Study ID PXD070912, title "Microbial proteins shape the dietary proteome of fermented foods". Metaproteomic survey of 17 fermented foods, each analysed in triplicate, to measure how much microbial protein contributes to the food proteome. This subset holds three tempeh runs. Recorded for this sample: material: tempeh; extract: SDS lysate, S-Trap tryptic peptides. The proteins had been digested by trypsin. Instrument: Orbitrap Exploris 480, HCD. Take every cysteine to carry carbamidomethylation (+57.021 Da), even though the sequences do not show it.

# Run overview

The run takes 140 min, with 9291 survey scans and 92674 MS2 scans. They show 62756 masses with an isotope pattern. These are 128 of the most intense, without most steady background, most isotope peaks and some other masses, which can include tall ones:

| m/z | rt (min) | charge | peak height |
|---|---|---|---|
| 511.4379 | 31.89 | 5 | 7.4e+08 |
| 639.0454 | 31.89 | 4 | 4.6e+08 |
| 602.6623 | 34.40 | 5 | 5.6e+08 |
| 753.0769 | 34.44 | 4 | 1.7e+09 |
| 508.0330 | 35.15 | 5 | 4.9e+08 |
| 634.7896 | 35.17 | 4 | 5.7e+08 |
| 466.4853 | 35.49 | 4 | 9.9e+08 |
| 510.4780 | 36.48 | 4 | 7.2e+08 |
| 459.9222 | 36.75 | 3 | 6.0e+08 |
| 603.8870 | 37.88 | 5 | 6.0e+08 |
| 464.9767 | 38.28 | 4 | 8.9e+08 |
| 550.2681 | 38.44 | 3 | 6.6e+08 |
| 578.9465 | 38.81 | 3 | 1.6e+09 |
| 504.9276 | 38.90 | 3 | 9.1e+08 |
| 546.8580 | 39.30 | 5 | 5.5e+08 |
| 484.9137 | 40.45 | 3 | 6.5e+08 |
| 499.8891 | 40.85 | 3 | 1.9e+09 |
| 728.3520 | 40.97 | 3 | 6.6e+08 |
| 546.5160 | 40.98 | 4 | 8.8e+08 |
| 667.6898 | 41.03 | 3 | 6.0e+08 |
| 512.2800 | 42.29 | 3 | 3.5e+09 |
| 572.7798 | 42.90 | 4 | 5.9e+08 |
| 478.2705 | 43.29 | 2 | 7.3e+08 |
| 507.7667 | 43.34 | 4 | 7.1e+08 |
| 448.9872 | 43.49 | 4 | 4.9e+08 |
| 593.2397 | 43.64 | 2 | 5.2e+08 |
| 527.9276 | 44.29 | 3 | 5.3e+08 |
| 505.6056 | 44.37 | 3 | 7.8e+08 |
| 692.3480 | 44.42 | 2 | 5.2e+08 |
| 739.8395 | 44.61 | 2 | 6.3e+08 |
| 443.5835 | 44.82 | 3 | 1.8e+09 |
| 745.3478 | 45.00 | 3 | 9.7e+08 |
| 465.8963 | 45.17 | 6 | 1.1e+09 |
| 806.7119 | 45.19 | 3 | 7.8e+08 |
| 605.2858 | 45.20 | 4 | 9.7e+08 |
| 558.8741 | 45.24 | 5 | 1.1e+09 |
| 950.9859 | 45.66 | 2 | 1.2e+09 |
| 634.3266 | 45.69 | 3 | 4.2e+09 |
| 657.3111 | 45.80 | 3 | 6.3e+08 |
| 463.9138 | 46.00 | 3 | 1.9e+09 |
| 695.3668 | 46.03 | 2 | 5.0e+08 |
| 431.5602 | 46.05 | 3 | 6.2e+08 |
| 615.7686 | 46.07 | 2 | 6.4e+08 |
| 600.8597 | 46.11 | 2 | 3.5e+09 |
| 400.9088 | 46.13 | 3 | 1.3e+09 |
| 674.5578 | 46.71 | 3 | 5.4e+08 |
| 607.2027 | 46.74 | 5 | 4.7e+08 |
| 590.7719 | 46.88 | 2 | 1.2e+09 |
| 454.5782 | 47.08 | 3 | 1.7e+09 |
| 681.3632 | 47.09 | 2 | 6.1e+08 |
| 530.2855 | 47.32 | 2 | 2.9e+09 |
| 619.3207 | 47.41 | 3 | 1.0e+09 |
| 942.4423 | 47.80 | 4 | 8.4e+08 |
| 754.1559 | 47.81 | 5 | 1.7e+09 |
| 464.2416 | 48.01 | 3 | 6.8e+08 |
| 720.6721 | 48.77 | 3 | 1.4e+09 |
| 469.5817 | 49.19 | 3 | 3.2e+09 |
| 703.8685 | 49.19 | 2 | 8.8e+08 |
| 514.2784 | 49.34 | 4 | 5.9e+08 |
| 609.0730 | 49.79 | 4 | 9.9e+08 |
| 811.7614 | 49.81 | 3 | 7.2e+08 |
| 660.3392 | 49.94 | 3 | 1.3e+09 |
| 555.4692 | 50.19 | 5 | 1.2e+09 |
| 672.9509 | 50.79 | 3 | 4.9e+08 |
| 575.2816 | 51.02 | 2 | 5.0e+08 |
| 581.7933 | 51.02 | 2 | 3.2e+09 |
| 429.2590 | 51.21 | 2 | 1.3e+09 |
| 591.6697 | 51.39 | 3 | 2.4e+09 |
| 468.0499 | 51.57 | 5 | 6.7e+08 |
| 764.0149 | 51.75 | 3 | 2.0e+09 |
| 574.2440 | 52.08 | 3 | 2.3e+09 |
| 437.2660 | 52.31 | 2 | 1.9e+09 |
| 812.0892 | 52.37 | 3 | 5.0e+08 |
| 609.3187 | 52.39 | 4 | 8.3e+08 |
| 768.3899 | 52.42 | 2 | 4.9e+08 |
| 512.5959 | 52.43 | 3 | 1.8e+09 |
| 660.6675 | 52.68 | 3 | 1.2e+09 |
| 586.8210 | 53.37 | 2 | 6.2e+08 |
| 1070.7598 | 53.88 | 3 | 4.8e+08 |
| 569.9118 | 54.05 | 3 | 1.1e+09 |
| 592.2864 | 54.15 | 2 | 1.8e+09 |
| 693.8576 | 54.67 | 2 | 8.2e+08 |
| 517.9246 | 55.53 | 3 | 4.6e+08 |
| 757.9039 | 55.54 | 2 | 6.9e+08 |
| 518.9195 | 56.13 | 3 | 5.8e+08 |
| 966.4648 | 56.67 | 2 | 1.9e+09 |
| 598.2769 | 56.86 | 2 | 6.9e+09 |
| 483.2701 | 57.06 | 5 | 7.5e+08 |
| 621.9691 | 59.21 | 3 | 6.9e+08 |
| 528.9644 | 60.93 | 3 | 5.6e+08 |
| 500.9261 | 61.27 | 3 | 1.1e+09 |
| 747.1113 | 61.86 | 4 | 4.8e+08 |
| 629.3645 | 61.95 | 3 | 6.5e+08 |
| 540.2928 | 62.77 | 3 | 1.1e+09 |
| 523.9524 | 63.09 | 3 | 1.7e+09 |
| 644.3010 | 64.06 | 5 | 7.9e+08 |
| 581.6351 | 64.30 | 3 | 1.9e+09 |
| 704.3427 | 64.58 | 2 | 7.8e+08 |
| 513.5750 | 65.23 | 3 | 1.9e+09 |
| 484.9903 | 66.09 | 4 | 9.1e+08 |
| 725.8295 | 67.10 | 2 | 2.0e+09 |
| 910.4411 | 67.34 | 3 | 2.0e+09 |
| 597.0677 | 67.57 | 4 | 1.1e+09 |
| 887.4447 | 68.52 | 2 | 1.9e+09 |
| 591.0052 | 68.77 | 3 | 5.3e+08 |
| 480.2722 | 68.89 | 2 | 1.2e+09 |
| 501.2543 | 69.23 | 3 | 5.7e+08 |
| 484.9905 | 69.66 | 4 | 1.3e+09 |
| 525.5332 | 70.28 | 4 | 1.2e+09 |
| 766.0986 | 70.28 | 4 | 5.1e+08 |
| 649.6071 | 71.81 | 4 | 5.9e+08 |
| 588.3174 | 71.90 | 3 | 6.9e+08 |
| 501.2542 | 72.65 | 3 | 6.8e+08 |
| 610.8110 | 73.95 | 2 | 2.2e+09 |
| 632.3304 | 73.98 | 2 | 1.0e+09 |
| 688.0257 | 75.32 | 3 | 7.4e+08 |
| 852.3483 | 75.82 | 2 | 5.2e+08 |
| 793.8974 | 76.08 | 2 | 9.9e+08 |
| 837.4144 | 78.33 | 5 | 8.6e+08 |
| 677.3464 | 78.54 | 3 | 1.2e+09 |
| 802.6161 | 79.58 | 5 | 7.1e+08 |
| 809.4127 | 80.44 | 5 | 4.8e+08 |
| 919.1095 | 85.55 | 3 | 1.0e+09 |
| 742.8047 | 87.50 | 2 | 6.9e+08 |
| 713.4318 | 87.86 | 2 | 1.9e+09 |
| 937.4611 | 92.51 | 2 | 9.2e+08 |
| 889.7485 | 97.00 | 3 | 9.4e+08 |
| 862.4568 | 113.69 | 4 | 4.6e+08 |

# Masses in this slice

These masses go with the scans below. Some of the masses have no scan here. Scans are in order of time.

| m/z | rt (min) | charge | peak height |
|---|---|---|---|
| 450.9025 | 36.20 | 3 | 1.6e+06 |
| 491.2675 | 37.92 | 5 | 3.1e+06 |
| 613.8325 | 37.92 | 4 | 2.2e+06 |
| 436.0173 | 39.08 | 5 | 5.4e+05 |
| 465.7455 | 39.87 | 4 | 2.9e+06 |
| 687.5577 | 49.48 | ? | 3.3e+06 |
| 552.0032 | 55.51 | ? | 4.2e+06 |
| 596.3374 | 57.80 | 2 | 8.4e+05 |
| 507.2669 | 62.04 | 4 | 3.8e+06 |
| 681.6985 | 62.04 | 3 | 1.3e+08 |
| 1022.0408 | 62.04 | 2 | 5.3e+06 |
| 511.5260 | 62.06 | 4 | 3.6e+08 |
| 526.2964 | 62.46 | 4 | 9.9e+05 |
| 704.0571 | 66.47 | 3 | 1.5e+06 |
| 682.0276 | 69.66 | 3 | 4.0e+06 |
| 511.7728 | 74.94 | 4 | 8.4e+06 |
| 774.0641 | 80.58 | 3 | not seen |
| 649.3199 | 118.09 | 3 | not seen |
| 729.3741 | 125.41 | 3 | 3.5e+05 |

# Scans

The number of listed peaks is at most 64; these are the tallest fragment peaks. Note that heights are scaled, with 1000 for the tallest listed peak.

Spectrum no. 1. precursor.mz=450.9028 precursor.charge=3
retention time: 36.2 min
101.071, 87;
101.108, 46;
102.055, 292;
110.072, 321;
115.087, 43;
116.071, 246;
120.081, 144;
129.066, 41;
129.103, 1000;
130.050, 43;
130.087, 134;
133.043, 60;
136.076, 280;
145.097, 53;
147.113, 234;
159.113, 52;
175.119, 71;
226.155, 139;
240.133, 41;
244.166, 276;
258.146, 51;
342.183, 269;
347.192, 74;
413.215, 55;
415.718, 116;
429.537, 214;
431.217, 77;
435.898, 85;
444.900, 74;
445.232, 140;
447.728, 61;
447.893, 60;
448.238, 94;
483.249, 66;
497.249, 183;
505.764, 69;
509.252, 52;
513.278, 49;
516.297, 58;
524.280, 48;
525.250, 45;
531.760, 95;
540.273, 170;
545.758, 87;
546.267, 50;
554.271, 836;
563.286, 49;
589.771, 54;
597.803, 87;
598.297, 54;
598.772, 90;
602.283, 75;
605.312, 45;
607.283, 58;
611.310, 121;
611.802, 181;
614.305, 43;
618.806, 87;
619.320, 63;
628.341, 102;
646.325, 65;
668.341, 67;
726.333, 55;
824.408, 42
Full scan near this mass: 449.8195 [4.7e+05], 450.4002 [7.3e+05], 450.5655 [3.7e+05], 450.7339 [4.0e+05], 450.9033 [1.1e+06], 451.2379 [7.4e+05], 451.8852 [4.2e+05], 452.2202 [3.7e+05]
Fragment annotation: 147.113 = y1, 244.166 = y2, 668.341 = y5, 597.803 = y10++, 342.183 = b6++, 415.718 = b7++, 497.249 = b8++, 554.271 = b9++, 129.103 = y1-H2O, 130.087 = y1-NH3, 226.155 = y2-H2O, 540.273 = y9-H2O++, 545.758 = b9-NH3++, 444.900 = p-H2O+++, 445.232 = p-NH3+++, 101.108 = imm. K, 120.081 = imm. F, 136.076 = imm. Y
Match: RPSRADFYNPK [99%]

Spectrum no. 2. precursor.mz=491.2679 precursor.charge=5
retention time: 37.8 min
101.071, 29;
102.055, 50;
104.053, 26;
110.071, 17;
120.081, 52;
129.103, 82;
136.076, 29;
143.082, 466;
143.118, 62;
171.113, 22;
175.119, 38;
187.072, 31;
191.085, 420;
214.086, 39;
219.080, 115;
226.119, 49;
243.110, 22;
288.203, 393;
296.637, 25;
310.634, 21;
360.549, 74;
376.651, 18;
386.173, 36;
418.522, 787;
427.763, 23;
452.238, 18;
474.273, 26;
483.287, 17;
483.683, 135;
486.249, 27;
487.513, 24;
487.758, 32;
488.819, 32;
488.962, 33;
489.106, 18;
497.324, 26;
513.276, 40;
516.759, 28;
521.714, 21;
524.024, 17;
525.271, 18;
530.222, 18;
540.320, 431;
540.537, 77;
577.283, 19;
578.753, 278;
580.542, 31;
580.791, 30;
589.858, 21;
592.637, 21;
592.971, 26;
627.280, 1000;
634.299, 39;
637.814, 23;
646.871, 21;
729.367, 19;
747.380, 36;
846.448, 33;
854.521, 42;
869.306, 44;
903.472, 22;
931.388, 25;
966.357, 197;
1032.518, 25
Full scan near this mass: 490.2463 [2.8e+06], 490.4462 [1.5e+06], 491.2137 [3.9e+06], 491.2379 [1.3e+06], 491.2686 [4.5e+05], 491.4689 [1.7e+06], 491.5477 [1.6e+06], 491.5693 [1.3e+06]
Fragment annotation: 175.119 = y1, 497.324 = y4, 854.521 = y8, 427.763 = y8++, 540.320 = y10++, 360.549 = y10+++, 589.858 = y11++, 646.871 = y12++, 474.273 = y13+++, 171.113 = b2, 747.380 = b8, 846.448 = b9, 903.472 = b10, 452.238 = b10++, 1032.518 = b11, 516.759 = b11++, 580.791 = b12++, 637.814 = b13++, 483.287 = y9-NH3++, 729.367 = b8-H2O, 143.118 = a2, 101.071 = imm. Q, 102.055 = imm. E, 110.071 = imm. H
Match: AVSHPPASVGEQNVPQAGTKPKPR [90%]

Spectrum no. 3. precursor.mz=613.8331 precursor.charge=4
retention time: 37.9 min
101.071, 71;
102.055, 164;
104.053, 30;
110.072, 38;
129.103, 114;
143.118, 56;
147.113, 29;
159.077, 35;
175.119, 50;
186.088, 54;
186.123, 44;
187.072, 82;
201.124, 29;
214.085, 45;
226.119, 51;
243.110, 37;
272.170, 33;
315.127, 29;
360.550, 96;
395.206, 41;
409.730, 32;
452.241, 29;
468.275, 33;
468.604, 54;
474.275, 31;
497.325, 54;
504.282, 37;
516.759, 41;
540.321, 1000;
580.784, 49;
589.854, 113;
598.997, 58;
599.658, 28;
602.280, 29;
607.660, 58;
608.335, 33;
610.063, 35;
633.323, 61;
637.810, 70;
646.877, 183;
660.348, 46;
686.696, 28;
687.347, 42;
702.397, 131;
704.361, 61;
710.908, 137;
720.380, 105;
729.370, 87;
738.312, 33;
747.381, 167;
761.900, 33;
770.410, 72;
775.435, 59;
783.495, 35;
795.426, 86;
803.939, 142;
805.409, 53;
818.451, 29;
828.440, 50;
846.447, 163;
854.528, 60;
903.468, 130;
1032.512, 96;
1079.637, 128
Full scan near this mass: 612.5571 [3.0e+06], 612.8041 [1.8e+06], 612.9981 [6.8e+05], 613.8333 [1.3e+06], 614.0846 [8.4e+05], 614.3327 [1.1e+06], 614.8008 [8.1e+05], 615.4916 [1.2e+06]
Same neutral mass as scan 2, at another charge and at about the same time. Recurring here: scan 2's y1, y4, y8, y10++, y10+++, y11++, y12++ and y13+++.
Fragment annotation: 175.119 = y1, 272.170 = y2, 497.325 = y4, 783.495 = y7, 854.528 = y8, 1079.637 = y10, 540.321 = y10++, 360.550 = y10+++, 589.854 = y11++, 646.877 = y12++, 710.908 = y13++, 474.275 = y13+++, 775.435 = y14++, 803.939 = y15++, 395.206 = b4, 660.348 = b7, 747.381 = b8, 846.447 = b9, 903.468 = b10, 452.241 = b10++, 1032.512 = b11, 516.759 = b11++, 580.784 = b12++, 637.810 = b13++, 687.347 = b14++, 702.397 = y13-NH3++, 795.426 = y15-NH3++, 729.370 = b8-H2O, 828.440 = b9-H2O, 143.118 = a2, 818.451 = a9, 159.077 = AS internal, 187.072 = GE internal, 226.119 = PQ internal, 243.110 = QN internal, 101.071 = imm. Q, 102.055 = imm. E, 110.072 = imm. H
Match: AVSHPPASVGEQNVPQAGTKPKPR [99%]

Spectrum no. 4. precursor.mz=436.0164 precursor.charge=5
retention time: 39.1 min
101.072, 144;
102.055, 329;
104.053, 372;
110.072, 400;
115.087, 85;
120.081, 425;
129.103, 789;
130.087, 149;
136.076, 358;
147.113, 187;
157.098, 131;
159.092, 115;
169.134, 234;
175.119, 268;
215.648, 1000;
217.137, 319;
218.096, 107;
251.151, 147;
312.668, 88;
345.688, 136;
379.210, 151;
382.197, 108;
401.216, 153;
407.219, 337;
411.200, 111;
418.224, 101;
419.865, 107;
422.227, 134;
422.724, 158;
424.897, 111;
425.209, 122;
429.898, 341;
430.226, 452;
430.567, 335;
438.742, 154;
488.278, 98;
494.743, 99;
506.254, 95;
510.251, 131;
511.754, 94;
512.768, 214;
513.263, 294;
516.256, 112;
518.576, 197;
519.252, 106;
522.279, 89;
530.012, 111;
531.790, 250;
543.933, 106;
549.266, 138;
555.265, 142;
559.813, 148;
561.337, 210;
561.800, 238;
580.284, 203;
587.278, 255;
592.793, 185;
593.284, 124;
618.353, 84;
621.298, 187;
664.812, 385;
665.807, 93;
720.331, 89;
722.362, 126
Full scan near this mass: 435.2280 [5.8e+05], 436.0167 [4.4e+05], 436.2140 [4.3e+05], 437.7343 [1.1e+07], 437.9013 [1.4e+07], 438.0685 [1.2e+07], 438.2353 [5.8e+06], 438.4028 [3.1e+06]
Fragment annotation: 175.119 = y1, 215.648 = y3++, 512.768 = y9++, 592.793 = y10++, 621.298 = y11++, 664.812 = y12++, 518.576 = y14+++, 720.331 = y13-NH3++, 217.137 = a2, 379.210 = IHQ internal, 510.251 = MIHQ internal, 101.072 = imm. Q, 102.055 = imm. E, 104.053 = imm. M, 110.072 = imm. H
Match: IMIHQPQSGCGGHVEDVRR [90%]

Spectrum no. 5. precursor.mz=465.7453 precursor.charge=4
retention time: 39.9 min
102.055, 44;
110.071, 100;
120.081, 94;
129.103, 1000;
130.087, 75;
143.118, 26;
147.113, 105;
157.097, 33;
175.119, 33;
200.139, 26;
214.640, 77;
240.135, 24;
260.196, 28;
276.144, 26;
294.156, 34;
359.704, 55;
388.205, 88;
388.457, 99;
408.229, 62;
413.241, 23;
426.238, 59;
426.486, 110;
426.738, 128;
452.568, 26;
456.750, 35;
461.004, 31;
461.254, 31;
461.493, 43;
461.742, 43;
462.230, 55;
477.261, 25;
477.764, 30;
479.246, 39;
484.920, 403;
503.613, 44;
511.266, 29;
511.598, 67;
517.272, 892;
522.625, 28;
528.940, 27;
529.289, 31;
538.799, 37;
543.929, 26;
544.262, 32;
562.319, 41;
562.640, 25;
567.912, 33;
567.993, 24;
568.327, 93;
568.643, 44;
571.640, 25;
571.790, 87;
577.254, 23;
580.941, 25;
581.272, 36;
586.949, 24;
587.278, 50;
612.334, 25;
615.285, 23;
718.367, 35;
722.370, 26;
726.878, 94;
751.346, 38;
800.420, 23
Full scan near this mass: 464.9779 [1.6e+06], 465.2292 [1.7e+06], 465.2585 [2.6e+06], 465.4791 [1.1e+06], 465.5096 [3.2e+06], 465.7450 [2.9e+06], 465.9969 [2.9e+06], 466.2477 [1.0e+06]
Fragment annotation: 175.119 = y1, 214.640 = y3++, 571.790 = y11++, 452.568 = y13+++, 726.878 = y14++, 484.920 = y14+++, 517.272 = y15+++, 388.205 = y15++++, 408.229 = b4, 359.704 = b7++, 718.367 = y14-NH3++, 461.493 = p-NH3++++, 120.081 = imm. F, 388.457 = y15++++ 13C, 461.742 = p-NH3++++ 13C
Match: [Gln->pyro-Glu]-QAKPPGRPFGGPSGDRPR [90%]

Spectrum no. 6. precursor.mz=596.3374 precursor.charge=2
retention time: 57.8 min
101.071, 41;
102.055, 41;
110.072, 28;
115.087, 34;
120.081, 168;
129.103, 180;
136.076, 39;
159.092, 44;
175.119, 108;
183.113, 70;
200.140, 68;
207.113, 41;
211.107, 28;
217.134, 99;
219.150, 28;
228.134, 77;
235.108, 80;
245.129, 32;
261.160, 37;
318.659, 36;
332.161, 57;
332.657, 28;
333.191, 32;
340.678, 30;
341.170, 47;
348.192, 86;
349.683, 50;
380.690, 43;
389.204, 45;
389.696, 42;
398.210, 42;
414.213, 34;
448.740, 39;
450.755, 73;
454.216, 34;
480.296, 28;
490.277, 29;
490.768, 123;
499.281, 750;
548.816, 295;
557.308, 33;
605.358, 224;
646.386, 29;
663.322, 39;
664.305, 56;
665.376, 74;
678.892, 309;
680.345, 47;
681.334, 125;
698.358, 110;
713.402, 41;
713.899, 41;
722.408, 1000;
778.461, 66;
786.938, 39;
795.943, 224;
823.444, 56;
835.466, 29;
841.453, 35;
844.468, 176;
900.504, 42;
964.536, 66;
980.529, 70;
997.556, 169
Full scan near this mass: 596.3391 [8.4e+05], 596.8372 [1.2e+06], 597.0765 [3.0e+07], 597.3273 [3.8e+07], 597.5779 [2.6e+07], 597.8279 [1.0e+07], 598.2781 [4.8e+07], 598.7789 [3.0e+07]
Fragment annotation: 480.296 = y4, 665.376 = y6, 333.191 = y6++, 778.461 = y7, 964.536 = y8, 228.134 = b2, 414.213 = b3, 129.103 = y1-H2O, 211.107 = b2-NH3, 200.140 = a2, 110.072 = imm. H, 159.092 = imm. W
Match: INWLANPVHK [90%]

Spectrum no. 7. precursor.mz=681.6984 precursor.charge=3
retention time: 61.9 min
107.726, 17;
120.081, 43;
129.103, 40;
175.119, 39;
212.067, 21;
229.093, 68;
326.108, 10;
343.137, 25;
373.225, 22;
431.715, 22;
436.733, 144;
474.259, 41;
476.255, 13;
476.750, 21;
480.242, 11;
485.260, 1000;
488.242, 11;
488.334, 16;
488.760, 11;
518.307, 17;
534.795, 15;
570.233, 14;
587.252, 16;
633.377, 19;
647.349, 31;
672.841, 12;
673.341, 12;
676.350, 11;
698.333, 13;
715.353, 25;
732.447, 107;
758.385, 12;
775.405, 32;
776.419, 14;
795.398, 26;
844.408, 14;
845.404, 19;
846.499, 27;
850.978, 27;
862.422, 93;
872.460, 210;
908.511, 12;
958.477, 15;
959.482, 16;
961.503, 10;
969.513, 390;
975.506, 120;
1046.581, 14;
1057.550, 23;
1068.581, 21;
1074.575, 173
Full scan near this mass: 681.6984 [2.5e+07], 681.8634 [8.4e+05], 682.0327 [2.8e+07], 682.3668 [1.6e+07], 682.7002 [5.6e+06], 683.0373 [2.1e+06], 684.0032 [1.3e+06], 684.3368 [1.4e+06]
Fragment annotation: 175.119 = y1, 518.307 = y4, 647.349 = y5, 775.405 = y6, 872.460 = y7, 436.733 = y7++, 969.513 = y8, 485.260 = y8++, 1068.581 = y9, 534.795 = y9++, 850.978 = y14++, 229.093 = b2, 343.137 = b3, 587.252 = b5, 715.353 = b6, 862.422 = b7, 431.715 = b7++, 975.506 = b8, 1074.575 = b9, 758.385 = y6-NH3, 476.255 = y8-H2O++, 476.750 = y8-NH3++, 212.067 = b2-NH3, 326.108 = b3-NH3, 570.233 = b5-NH3, 698.333 = b6-NH3, 844.408 = b7-H2O, 958.477 = b8-NH3, 1057.550 = b9-NH3, 1046.581 = a9, 373.225 = PFK internal, 633.377 = PFKFL internal, 732.447 = PFKFLV internal, 120.081 = imm. F, 959.482 = b8-NH3 13C
Match: NNNPFKFLVPPQESQKR [99%]

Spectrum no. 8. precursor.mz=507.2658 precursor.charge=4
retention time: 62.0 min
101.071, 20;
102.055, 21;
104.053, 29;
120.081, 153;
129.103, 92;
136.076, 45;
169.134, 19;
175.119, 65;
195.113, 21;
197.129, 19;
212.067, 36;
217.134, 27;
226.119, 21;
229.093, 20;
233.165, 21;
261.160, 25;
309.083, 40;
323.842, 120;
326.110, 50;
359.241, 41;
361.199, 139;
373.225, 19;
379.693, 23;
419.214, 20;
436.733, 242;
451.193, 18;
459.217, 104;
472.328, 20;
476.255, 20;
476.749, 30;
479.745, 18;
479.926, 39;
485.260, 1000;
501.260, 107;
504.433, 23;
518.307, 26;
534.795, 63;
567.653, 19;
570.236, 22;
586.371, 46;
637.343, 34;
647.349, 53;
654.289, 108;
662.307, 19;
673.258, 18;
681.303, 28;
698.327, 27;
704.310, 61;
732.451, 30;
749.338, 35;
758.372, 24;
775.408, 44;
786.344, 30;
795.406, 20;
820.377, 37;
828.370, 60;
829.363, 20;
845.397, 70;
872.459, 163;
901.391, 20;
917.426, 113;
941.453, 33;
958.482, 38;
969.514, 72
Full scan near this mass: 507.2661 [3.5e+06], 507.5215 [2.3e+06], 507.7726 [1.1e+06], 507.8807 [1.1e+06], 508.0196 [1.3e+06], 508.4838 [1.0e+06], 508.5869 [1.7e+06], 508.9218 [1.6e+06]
Compared with scan 7, the neutral mass is about 17.04 Da lighter. The peaks in common include scan 7's y4, y5, y6, y7, y7++, y8, y8++ and y9++. Shifted by that mass: scan 7's b6 to 698.327, b7 to 845.397, b8 to 958.482.
Fragment annotation: 175.119 = y1, 518.307 = y4, 647.349 = y5, 775.408 = y6, 872.459 = y7, 436.733 = y7++, 969.514 = y8, 485.260 = y8++, 323.842 = y8+++, 534.795 = y9++, 567.653 = y14+++, 229.093 = b2, 326.110 = b3, 570.236 = b5, 698.327 = b6, 845.397 = b7, 958.482 = b8, 479.745 = b8++, 379.693 = y6-NH3++, 476.255 = y8-H2O++, 476.749 = y8-NH3++, 212.067 = b2-NH3, 309.083 = b3-NH3, 681.303 = b6-NH3, 828.370 = b7-NH3, 941.453 = b8-NH3, 169.134 = VP-CO internal, 195.113 = PP internal, 197.129 = VP internal, 226.119 = PQ internal, 233.165 = FL-CO internal, 261.160 = FL internal, 373.225 = PFK internal, 732.451 = PFKFLV internal, 101.071 = imm. Q, 102.055 = imm. E, 120.081 = imm. F
Match: NNN[Ammonia-loss]PFKFLVPPQESQKR [65%]

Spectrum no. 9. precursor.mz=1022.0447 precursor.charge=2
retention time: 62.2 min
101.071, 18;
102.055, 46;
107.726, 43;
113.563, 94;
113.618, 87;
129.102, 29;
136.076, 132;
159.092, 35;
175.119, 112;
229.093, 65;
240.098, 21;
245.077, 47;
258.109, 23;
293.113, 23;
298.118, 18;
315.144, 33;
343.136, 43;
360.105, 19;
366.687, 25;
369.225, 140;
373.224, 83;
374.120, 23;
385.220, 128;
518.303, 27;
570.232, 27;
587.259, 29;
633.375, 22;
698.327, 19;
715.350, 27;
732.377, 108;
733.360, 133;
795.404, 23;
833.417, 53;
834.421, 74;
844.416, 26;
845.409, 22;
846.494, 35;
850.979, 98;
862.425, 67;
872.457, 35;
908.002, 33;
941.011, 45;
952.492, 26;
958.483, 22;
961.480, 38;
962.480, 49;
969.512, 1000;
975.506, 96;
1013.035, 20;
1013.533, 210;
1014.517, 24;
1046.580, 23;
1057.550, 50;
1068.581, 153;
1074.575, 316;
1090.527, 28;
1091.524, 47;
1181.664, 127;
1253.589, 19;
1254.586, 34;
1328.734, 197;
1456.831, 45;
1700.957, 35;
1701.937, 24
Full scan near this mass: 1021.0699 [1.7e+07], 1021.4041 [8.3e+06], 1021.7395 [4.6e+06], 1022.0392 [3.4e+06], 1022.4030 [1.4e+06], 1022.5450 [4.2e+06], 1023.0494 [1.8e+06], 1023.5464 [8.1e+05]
The same neutral mass as scan 7, at another charge and at about the same time. Shared peaks include scan 7's b8, b9, y1, y4, y7, y8, y9 and y14++.
Fragment annotation: 175.119 = y1, 518.303 = y4, 872.457 = y7, 969.512 = y8, 1068.581 = y9, 1181.664 = y10, 1328.734 = y11, 1456.831 = y12, 1700.957 = y14, 850.979 = y14++, 908.002 = y15++, 229.093 = b2, 343.136 = b3, 587.259 = b5, 715.350 = b6, 862.425 = b7, 975.506 = b8, 1074.575 = b9, 952.492 = y8-NH3, 570.232 = b5-NH3, 698.327 = b6-NH3, 844.416 = b7-H2O, 958.483 = b8-NH3, 1057.550 = b9-NH3, 315.144 = a3, 834.421 = a7, 1046.580 = a9, 1013.035 = p-H2O++, 1013.533 = p-NH3++, 240.098 = QE-H2O internal, 258.109 = QE internal, 373.224 = PFK internal, 633.375 = PFKFL internal, 101.071 = imm. Q, 102.055 = imm. E
Match: NNNPFKFLVPPQESQKR [99%]

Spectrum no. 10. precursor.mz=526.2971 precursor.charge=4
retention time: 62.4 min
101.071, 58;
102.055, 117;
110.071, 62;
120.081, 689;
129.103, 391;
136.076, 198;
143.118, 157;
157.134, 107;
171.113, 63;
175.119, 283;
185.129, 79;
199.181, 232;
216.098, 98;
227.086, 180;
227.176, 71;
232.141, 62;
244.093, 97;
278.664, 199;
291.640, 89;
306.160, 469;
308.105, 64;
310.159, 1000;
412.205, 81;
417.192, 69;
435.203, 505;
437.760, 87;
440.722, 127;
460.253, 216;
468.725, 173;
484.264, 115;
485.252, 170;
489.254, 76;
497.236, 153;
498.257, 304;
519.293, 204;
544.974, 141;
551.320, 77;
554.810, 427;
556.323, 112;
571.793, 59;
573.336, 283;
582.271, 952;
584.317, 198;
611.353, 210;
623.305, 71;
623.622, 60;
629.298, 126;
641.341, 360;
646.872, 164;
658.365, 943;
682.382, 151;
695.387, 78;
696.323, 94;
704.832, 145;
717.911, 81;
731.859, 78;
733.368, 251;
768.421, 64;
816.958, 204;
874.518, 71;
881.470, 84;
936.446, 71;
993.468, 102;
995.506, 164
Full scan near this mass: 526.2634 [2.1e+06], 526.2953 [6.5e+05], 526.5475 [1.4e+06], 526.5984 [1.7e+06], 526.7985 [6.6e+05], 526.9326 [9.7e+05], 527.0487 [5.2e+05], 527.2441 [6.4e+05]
Fragment annotation: 175.119 = y1, 874.518 = y8, 437.760 = y8++, 519.293 = y9++, 554.810 = y10++, 611.353 = y11++, 646.872 = y12++, 717.911 = y14++, 816.958 = y16++, 544.974 = y16+++, 227.176 = b2, 881.470 = b9, 199.181 = a2, 102.055 = imm. E, 136.076 = imm. Y
Match: IINEPTAAAIAYGLDKKASR [99%]

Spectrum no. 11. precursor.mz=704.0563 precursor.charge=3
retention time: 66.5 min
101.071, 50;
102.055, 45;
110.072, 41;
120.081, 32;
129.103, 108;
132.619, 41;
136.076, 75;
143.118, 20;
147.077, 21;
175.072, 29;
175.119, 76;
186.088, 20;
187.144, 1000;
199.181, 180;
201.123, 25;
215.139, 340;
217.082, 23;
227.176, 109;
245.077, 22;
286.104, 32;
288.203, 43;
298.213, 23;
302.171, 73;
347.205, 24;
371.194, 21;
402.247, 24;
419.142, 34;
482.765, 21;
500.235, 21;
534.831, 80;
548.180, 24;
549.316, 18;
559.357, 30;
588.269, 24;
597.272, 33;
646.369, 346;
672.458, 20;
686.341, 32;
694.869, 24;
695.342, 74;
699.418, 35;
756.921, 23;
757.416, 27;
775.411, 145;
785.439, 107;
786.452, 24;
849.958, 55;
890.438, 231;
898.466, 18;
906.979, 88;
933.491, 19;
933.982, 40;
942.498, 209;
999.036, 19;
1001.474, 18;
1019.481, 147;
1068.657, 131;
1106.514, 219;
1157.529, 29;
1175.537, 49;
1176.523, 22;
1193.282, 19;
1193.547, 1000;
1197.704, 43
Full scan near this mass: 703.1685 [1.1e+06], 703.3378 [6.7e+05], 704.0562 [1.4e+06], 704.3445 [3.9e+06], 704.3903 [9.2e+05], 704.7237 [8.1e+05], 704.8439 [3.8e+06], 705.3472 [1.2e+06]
Fragment annotation: 175.119 = y1, 559.357 = y5, 1068.657 = y10, 534.831 = y10++, 1197.704 = y11, 699.418 = y13++, 756.921 = y14++, 785.439 = y15++, 849.958 = y16++, 906.979 = y17++, 942.498 = y18++, 999.036 = y19++, 227.176 = b2, 298.213 = b3, 898.466 = y17-NH3++, 933.491 = y18-H2O++, 933.982 = y18-NH3++, 695.342 = b7-H2O, 199.181 = a2, 102.055 = imm. E, 757.416 = y14++ 13C
Match: LLANEGDTVEPGNKIAIISR [99%]
Likely co-fragmented peptide: TISSEDEPFNLR (2+), giving 215.139 = b2, 288.203 = y2, 302.171 = b3, 402.247 = y3, 549.316 = y4, 646.369 = y5, 775.411 = y6, 890.438 = y7, 1019.481 = y8, 1106.514 = y9, 1193.547 = y10

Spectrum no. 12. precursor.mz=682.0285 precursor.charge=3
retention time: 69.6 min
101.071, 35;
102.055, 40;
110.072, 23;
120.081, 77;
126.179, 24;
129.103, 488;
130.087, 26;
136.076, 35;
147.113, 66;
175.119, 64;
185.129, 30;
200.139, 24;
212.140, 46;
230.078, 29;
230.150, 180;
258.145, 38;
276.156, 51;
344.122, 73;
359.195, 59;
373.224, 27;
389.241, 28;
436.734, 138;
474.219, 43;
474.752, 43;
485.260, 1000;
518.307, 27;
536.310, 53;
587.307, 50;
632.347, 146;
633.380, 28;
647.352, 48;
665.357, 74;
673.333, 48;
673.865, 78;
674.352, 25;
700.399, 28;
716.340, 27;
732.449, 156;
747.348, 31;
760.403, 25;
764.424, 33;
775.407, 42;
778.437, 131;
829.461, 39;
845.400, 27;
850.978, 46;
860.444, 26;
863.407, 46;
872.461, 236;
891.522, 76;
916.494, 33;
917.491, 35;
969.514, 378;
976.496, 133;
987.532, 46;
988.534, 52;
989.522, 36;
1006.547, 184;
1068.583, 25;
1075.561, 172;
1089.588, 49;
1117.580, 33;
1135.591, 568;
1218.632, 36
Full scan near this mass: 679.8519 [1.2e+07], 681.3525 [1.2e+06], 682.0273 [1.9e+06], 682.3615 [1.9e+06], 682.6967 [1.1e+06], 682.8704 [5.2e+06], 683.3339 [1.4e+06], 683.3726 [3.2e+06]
Against scan 9, the neutral mass is about 0.99 Da heavier. Shared peaks include that scan's y1, y4, y7, y8, y9 and y14++. Moved by the same mass: scan 9's b2 to 230.078, b3 to 344.122, b6 to 716.340, b7 to 863.407, b8 to 976.496.
Fragment annotation: 175.119 = y1, 518.307 = y4, 647.352 = y5, 775.407 = y6, 872.461 = y7, 436.734 = y7++, 969.514 = y8, 485.260 = y8++, 1068.583 = y9, 850.978 = y14++, 230.078 = b2, 344.122 = b3, 716.340 = b6, 863.407 = b7, 976.496 = b8, 1075.561 = b9, 845.400 = b7-H2O, 373.224 = PFK internal, 633.380 = PFKFL internal, 732.449 = PFKFLV internal, 101.071 = imm. Q, 102.055 = imm. E, 120.081 = imm. F
Match: N[Deamidated]NNPFKFLVPPQESQKR [60%]; NN[Deamidated]NPFKFLVPPQESQKR [35%]

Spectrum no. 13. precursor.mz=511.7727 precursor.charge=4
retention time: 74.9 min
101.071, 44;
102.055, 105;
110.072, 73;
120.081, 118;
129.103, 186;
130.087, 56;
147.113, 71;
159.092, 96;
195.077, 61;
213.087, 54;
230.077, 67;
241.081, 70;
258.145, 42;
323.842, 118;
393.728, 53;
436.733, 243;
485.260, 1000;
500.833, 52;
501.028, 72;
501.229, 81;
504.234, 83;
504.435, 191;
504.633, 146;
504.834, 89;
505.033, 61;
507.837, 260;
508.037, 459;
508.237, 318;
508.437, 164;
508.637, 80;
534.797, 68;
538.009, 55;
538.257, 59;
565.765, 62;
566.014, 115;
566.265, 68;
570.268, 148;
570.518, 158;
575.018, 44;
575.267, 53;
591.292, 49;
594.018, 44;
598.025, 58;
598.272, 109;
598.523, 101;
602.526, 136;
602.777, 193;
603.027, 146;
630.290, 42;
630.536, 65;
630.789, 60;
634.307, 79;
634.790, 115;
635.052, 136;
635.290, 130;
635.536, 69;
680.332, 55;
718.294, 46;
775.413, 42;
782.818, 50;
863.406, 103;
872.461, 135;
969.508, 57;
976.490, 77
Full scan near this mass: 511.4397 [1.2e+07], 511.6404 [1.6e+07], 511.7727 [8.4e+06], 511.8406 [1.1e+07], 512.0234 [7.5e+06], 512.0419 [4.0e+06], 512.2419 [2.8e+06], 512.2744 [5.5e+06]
Fragment annotation: 775.413 = y6, 872.461 = y7, 436.733 = y7++, 969.508 = y8, 485.260 = y8++, 323.842 = y8+++, 534.797 = y9++, 230.077 = b2, 863.406 = b7, 976.490 = b8, 101.071 = imm. Q, 102.055 = imm. E, 120.081 = imm. F
Match: N[Deamidated]NNPFKFLVPPQESQKR [50%]; NN[Deamidated]NPFKFLVPPQESQKR [35%]

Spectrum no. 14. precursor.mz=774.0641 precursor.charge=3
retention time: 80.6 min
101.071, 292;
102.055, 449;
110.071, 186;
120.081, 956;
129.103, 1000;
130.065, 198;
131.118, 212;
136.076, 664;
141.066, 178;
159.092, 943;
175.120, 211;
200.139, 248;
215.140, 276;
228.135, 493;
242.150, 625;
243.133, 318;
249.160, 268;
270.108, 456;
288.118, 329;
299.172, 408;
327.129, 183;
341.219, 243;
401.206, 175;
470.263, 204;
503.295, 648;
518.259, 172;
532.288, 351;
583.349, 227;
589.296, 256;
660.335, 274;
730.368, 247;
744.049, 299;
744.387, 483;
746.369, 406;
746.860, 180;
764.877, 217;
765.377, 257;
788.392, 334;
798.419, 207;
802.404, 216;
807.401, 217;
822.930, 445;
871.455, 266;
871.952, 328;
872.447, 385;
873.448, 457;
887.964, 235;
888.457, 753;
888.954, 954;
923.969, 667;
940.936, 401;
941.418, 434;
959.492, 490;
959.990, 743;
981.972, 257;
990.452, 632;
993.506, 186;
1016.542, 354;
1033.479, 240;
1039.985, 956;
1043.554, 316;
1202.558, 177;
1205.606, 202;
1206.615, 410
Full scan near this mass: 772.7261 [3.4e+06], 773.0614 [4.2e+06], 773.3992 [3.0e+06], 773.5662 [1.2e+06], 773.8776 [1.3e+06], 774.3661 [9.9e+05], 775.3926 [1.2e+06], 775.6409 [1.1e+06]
Fragment annotation: 518.259 = y5, 589.296 = y6, 660.335 = y7, 802.404 = y9, 873.448 = y10, 1043.554 = y12, 822.930 = y18++, 888.457 = y19++, 923.969 = y20++, 959.492 = y21++, 288.118 = b3, 401.206 = b4, 129.103 = y1-H2O, 200.139 = y2-H2O, 141.066 = b2-H2O, 270.108 = b3-H2O, 242.150 = GLA internal, 102.055 = imm. E, 888.954 = y19++ 13C, 959.990 = y21++ 13C
Match: ASELAAMSVDTAKGLAAAAAGENAK as its M+2 isotope [90%]

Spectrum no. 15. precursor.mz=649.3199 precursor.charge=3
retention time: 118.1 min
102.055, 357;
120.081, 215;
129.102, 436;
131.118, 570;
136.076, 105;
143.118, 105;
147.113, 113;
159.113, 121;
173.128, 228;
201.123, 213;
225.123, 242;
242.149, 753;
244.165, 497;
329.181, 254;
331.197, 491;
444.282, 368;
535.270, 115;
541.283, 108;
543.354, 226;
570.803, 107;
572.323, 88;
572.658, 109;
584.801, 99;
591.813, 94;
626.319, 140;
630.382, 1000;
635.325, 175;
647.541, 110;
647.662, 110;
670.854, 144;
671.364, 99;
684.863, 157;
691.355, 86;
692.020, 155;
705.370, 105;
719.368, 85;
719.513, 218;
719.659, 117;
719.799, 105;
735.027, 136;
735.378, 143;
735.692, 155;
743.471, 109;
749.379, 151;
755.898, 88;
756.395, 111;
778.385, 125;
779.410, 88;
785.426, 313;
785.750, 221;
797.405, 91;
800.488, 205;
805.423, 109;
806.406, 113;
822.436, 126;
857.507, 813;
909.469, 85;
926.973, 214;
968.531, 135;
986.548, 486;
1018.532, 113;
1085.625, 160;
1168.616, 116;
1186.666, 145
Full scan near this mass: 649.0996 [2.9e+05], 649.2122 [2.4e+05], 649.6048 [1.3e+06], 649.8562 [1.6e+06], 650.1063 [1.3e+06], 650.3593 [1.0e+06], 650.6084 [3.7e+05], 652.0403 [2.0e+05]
Fragment annotation: no assignments
Match: none found
Part of the spectrum fits: LQSPDDERKQIVTVEGGLSVISPK (4+), giving 147.113 = y1, 242.149 = b2, 244.165 = y2, 329.181 = b3, 331.197 = y3, 444.282 = y4, 630.382 = y6, 743.471 = y7, 800.488 = y8, 857.507 = y9, 986.548 = y10, 1085.625 = y11, 1186.666 = y12

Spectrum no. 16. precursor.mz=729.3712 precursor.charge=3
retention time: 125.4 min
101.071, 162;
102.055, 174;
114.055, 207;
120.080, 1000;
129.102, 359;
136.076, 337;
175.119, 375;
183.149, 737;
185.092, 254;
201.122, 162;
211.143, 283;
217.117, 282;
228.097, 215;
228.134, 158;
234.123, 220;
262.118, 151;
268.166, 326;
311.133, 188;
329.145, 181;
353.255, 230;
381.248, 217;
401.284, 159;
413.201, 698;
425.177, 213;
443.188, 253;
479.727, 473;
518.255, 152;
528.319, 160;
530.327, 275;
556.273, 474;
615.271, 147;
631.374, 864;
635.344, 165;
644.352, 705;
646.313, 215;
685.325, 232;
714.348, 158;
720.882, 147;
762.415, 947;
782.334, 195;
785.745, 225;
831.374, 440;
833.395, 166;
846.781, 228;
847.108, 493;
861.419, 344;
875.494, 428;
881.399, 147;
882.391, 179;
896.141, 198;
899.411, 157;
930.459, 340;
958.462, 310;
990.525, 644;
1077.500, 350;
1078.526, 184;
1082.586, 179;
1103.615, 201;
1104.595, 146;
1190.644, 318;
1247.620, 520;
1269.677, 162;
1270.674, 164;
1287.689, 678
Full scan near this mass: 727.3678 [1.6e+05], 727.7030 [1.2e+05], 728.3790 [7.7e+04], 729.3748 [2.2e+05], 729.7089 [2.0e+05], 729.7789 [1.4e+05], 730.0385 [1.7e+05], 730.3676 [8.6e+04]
Fragment annotation: 175.119 = y1, 401.284 = y3, 530.327 = y4, 631.374 = y5, 762.415 = y6, 875.494 = y7, 990.525 = y8, 1103.615 = y9, 1190.644 = y10, 1287.689 = y11, 644.352 = y11++, 114.055 = b1, 228.097 = b2, 329.145 = b3, 443.188 = b4, 556.273 = b5, 685.325 = b6, 899.411 = b8, 1269.677 = y11-H2O, 1270.674 = y11-NH3, 635.344 = y11-H2O++, 311.133 = b3-H2O, 425.177 = b4-H2O, 782.334 = b7-H2O, 881.399 = b8-H2O, 882.391 = b8-NH3, 185.092 = PS internal, 201.122 = SL internal, 228.134 = NL internal, 413.201 = PSLD internal, 102.055 = imm. E
Match: [Acetyl]-ANTNLEDVPSLDLMTELLR [99%]

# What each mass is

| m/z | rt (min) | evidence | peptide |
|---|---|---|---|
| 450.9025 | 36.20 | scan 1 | RPSRADFYNPK |
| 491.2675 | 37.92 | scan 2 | AVSHPPASVGEQNVPQAGTKPKPR |
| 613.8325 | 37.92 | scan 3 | AVSHPPASVGEQNVPQAGTKPKPR |
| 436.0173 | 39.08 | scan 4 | IMIHQPQSGCGGHVEDVRR |
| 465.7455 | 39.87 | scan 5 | [Gln->pyro-Glu]-QAKPPGRPFGGPSGDRPR |
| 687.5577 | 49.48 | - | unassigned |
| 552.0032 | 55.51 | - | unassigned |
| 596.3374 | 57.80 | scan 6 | INWLANPVHK |
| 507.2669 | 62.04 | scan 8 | NNN[Ammonia-loss]PFKFLVPPQESQKR (uncertain) |
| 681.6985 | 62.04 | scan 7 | NNNPFKFLVPPQESQKR |
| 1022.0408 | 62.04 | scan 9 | NNNPFKFLVPPQESQKR |
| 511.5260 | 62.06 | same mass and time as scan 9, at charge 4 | NNNPFKFLVPPQESQKR |
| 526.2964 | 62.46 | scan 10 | IINEPTAAAIAYGLDKKASR |
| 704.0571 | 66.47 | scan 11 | LLANEGDTVEPGNKIAIISR |
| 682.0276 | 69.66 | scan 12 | N[Deamidated]NNPFKFLVPPQESQKR (site uncertain) |
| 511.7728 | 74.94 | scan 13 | N[Deamidated]NNPFKFLVPPQESQKR (site uncertain) |
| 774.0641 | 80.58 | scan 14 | ASELAAMSVDTAKGLAAAAAGENAK as its M+2 isotope |
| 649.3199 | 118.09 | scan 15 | unassigned |
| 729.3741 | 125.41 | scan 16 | [Acetyl]-ANTNLEDVPSLDLMTELLR |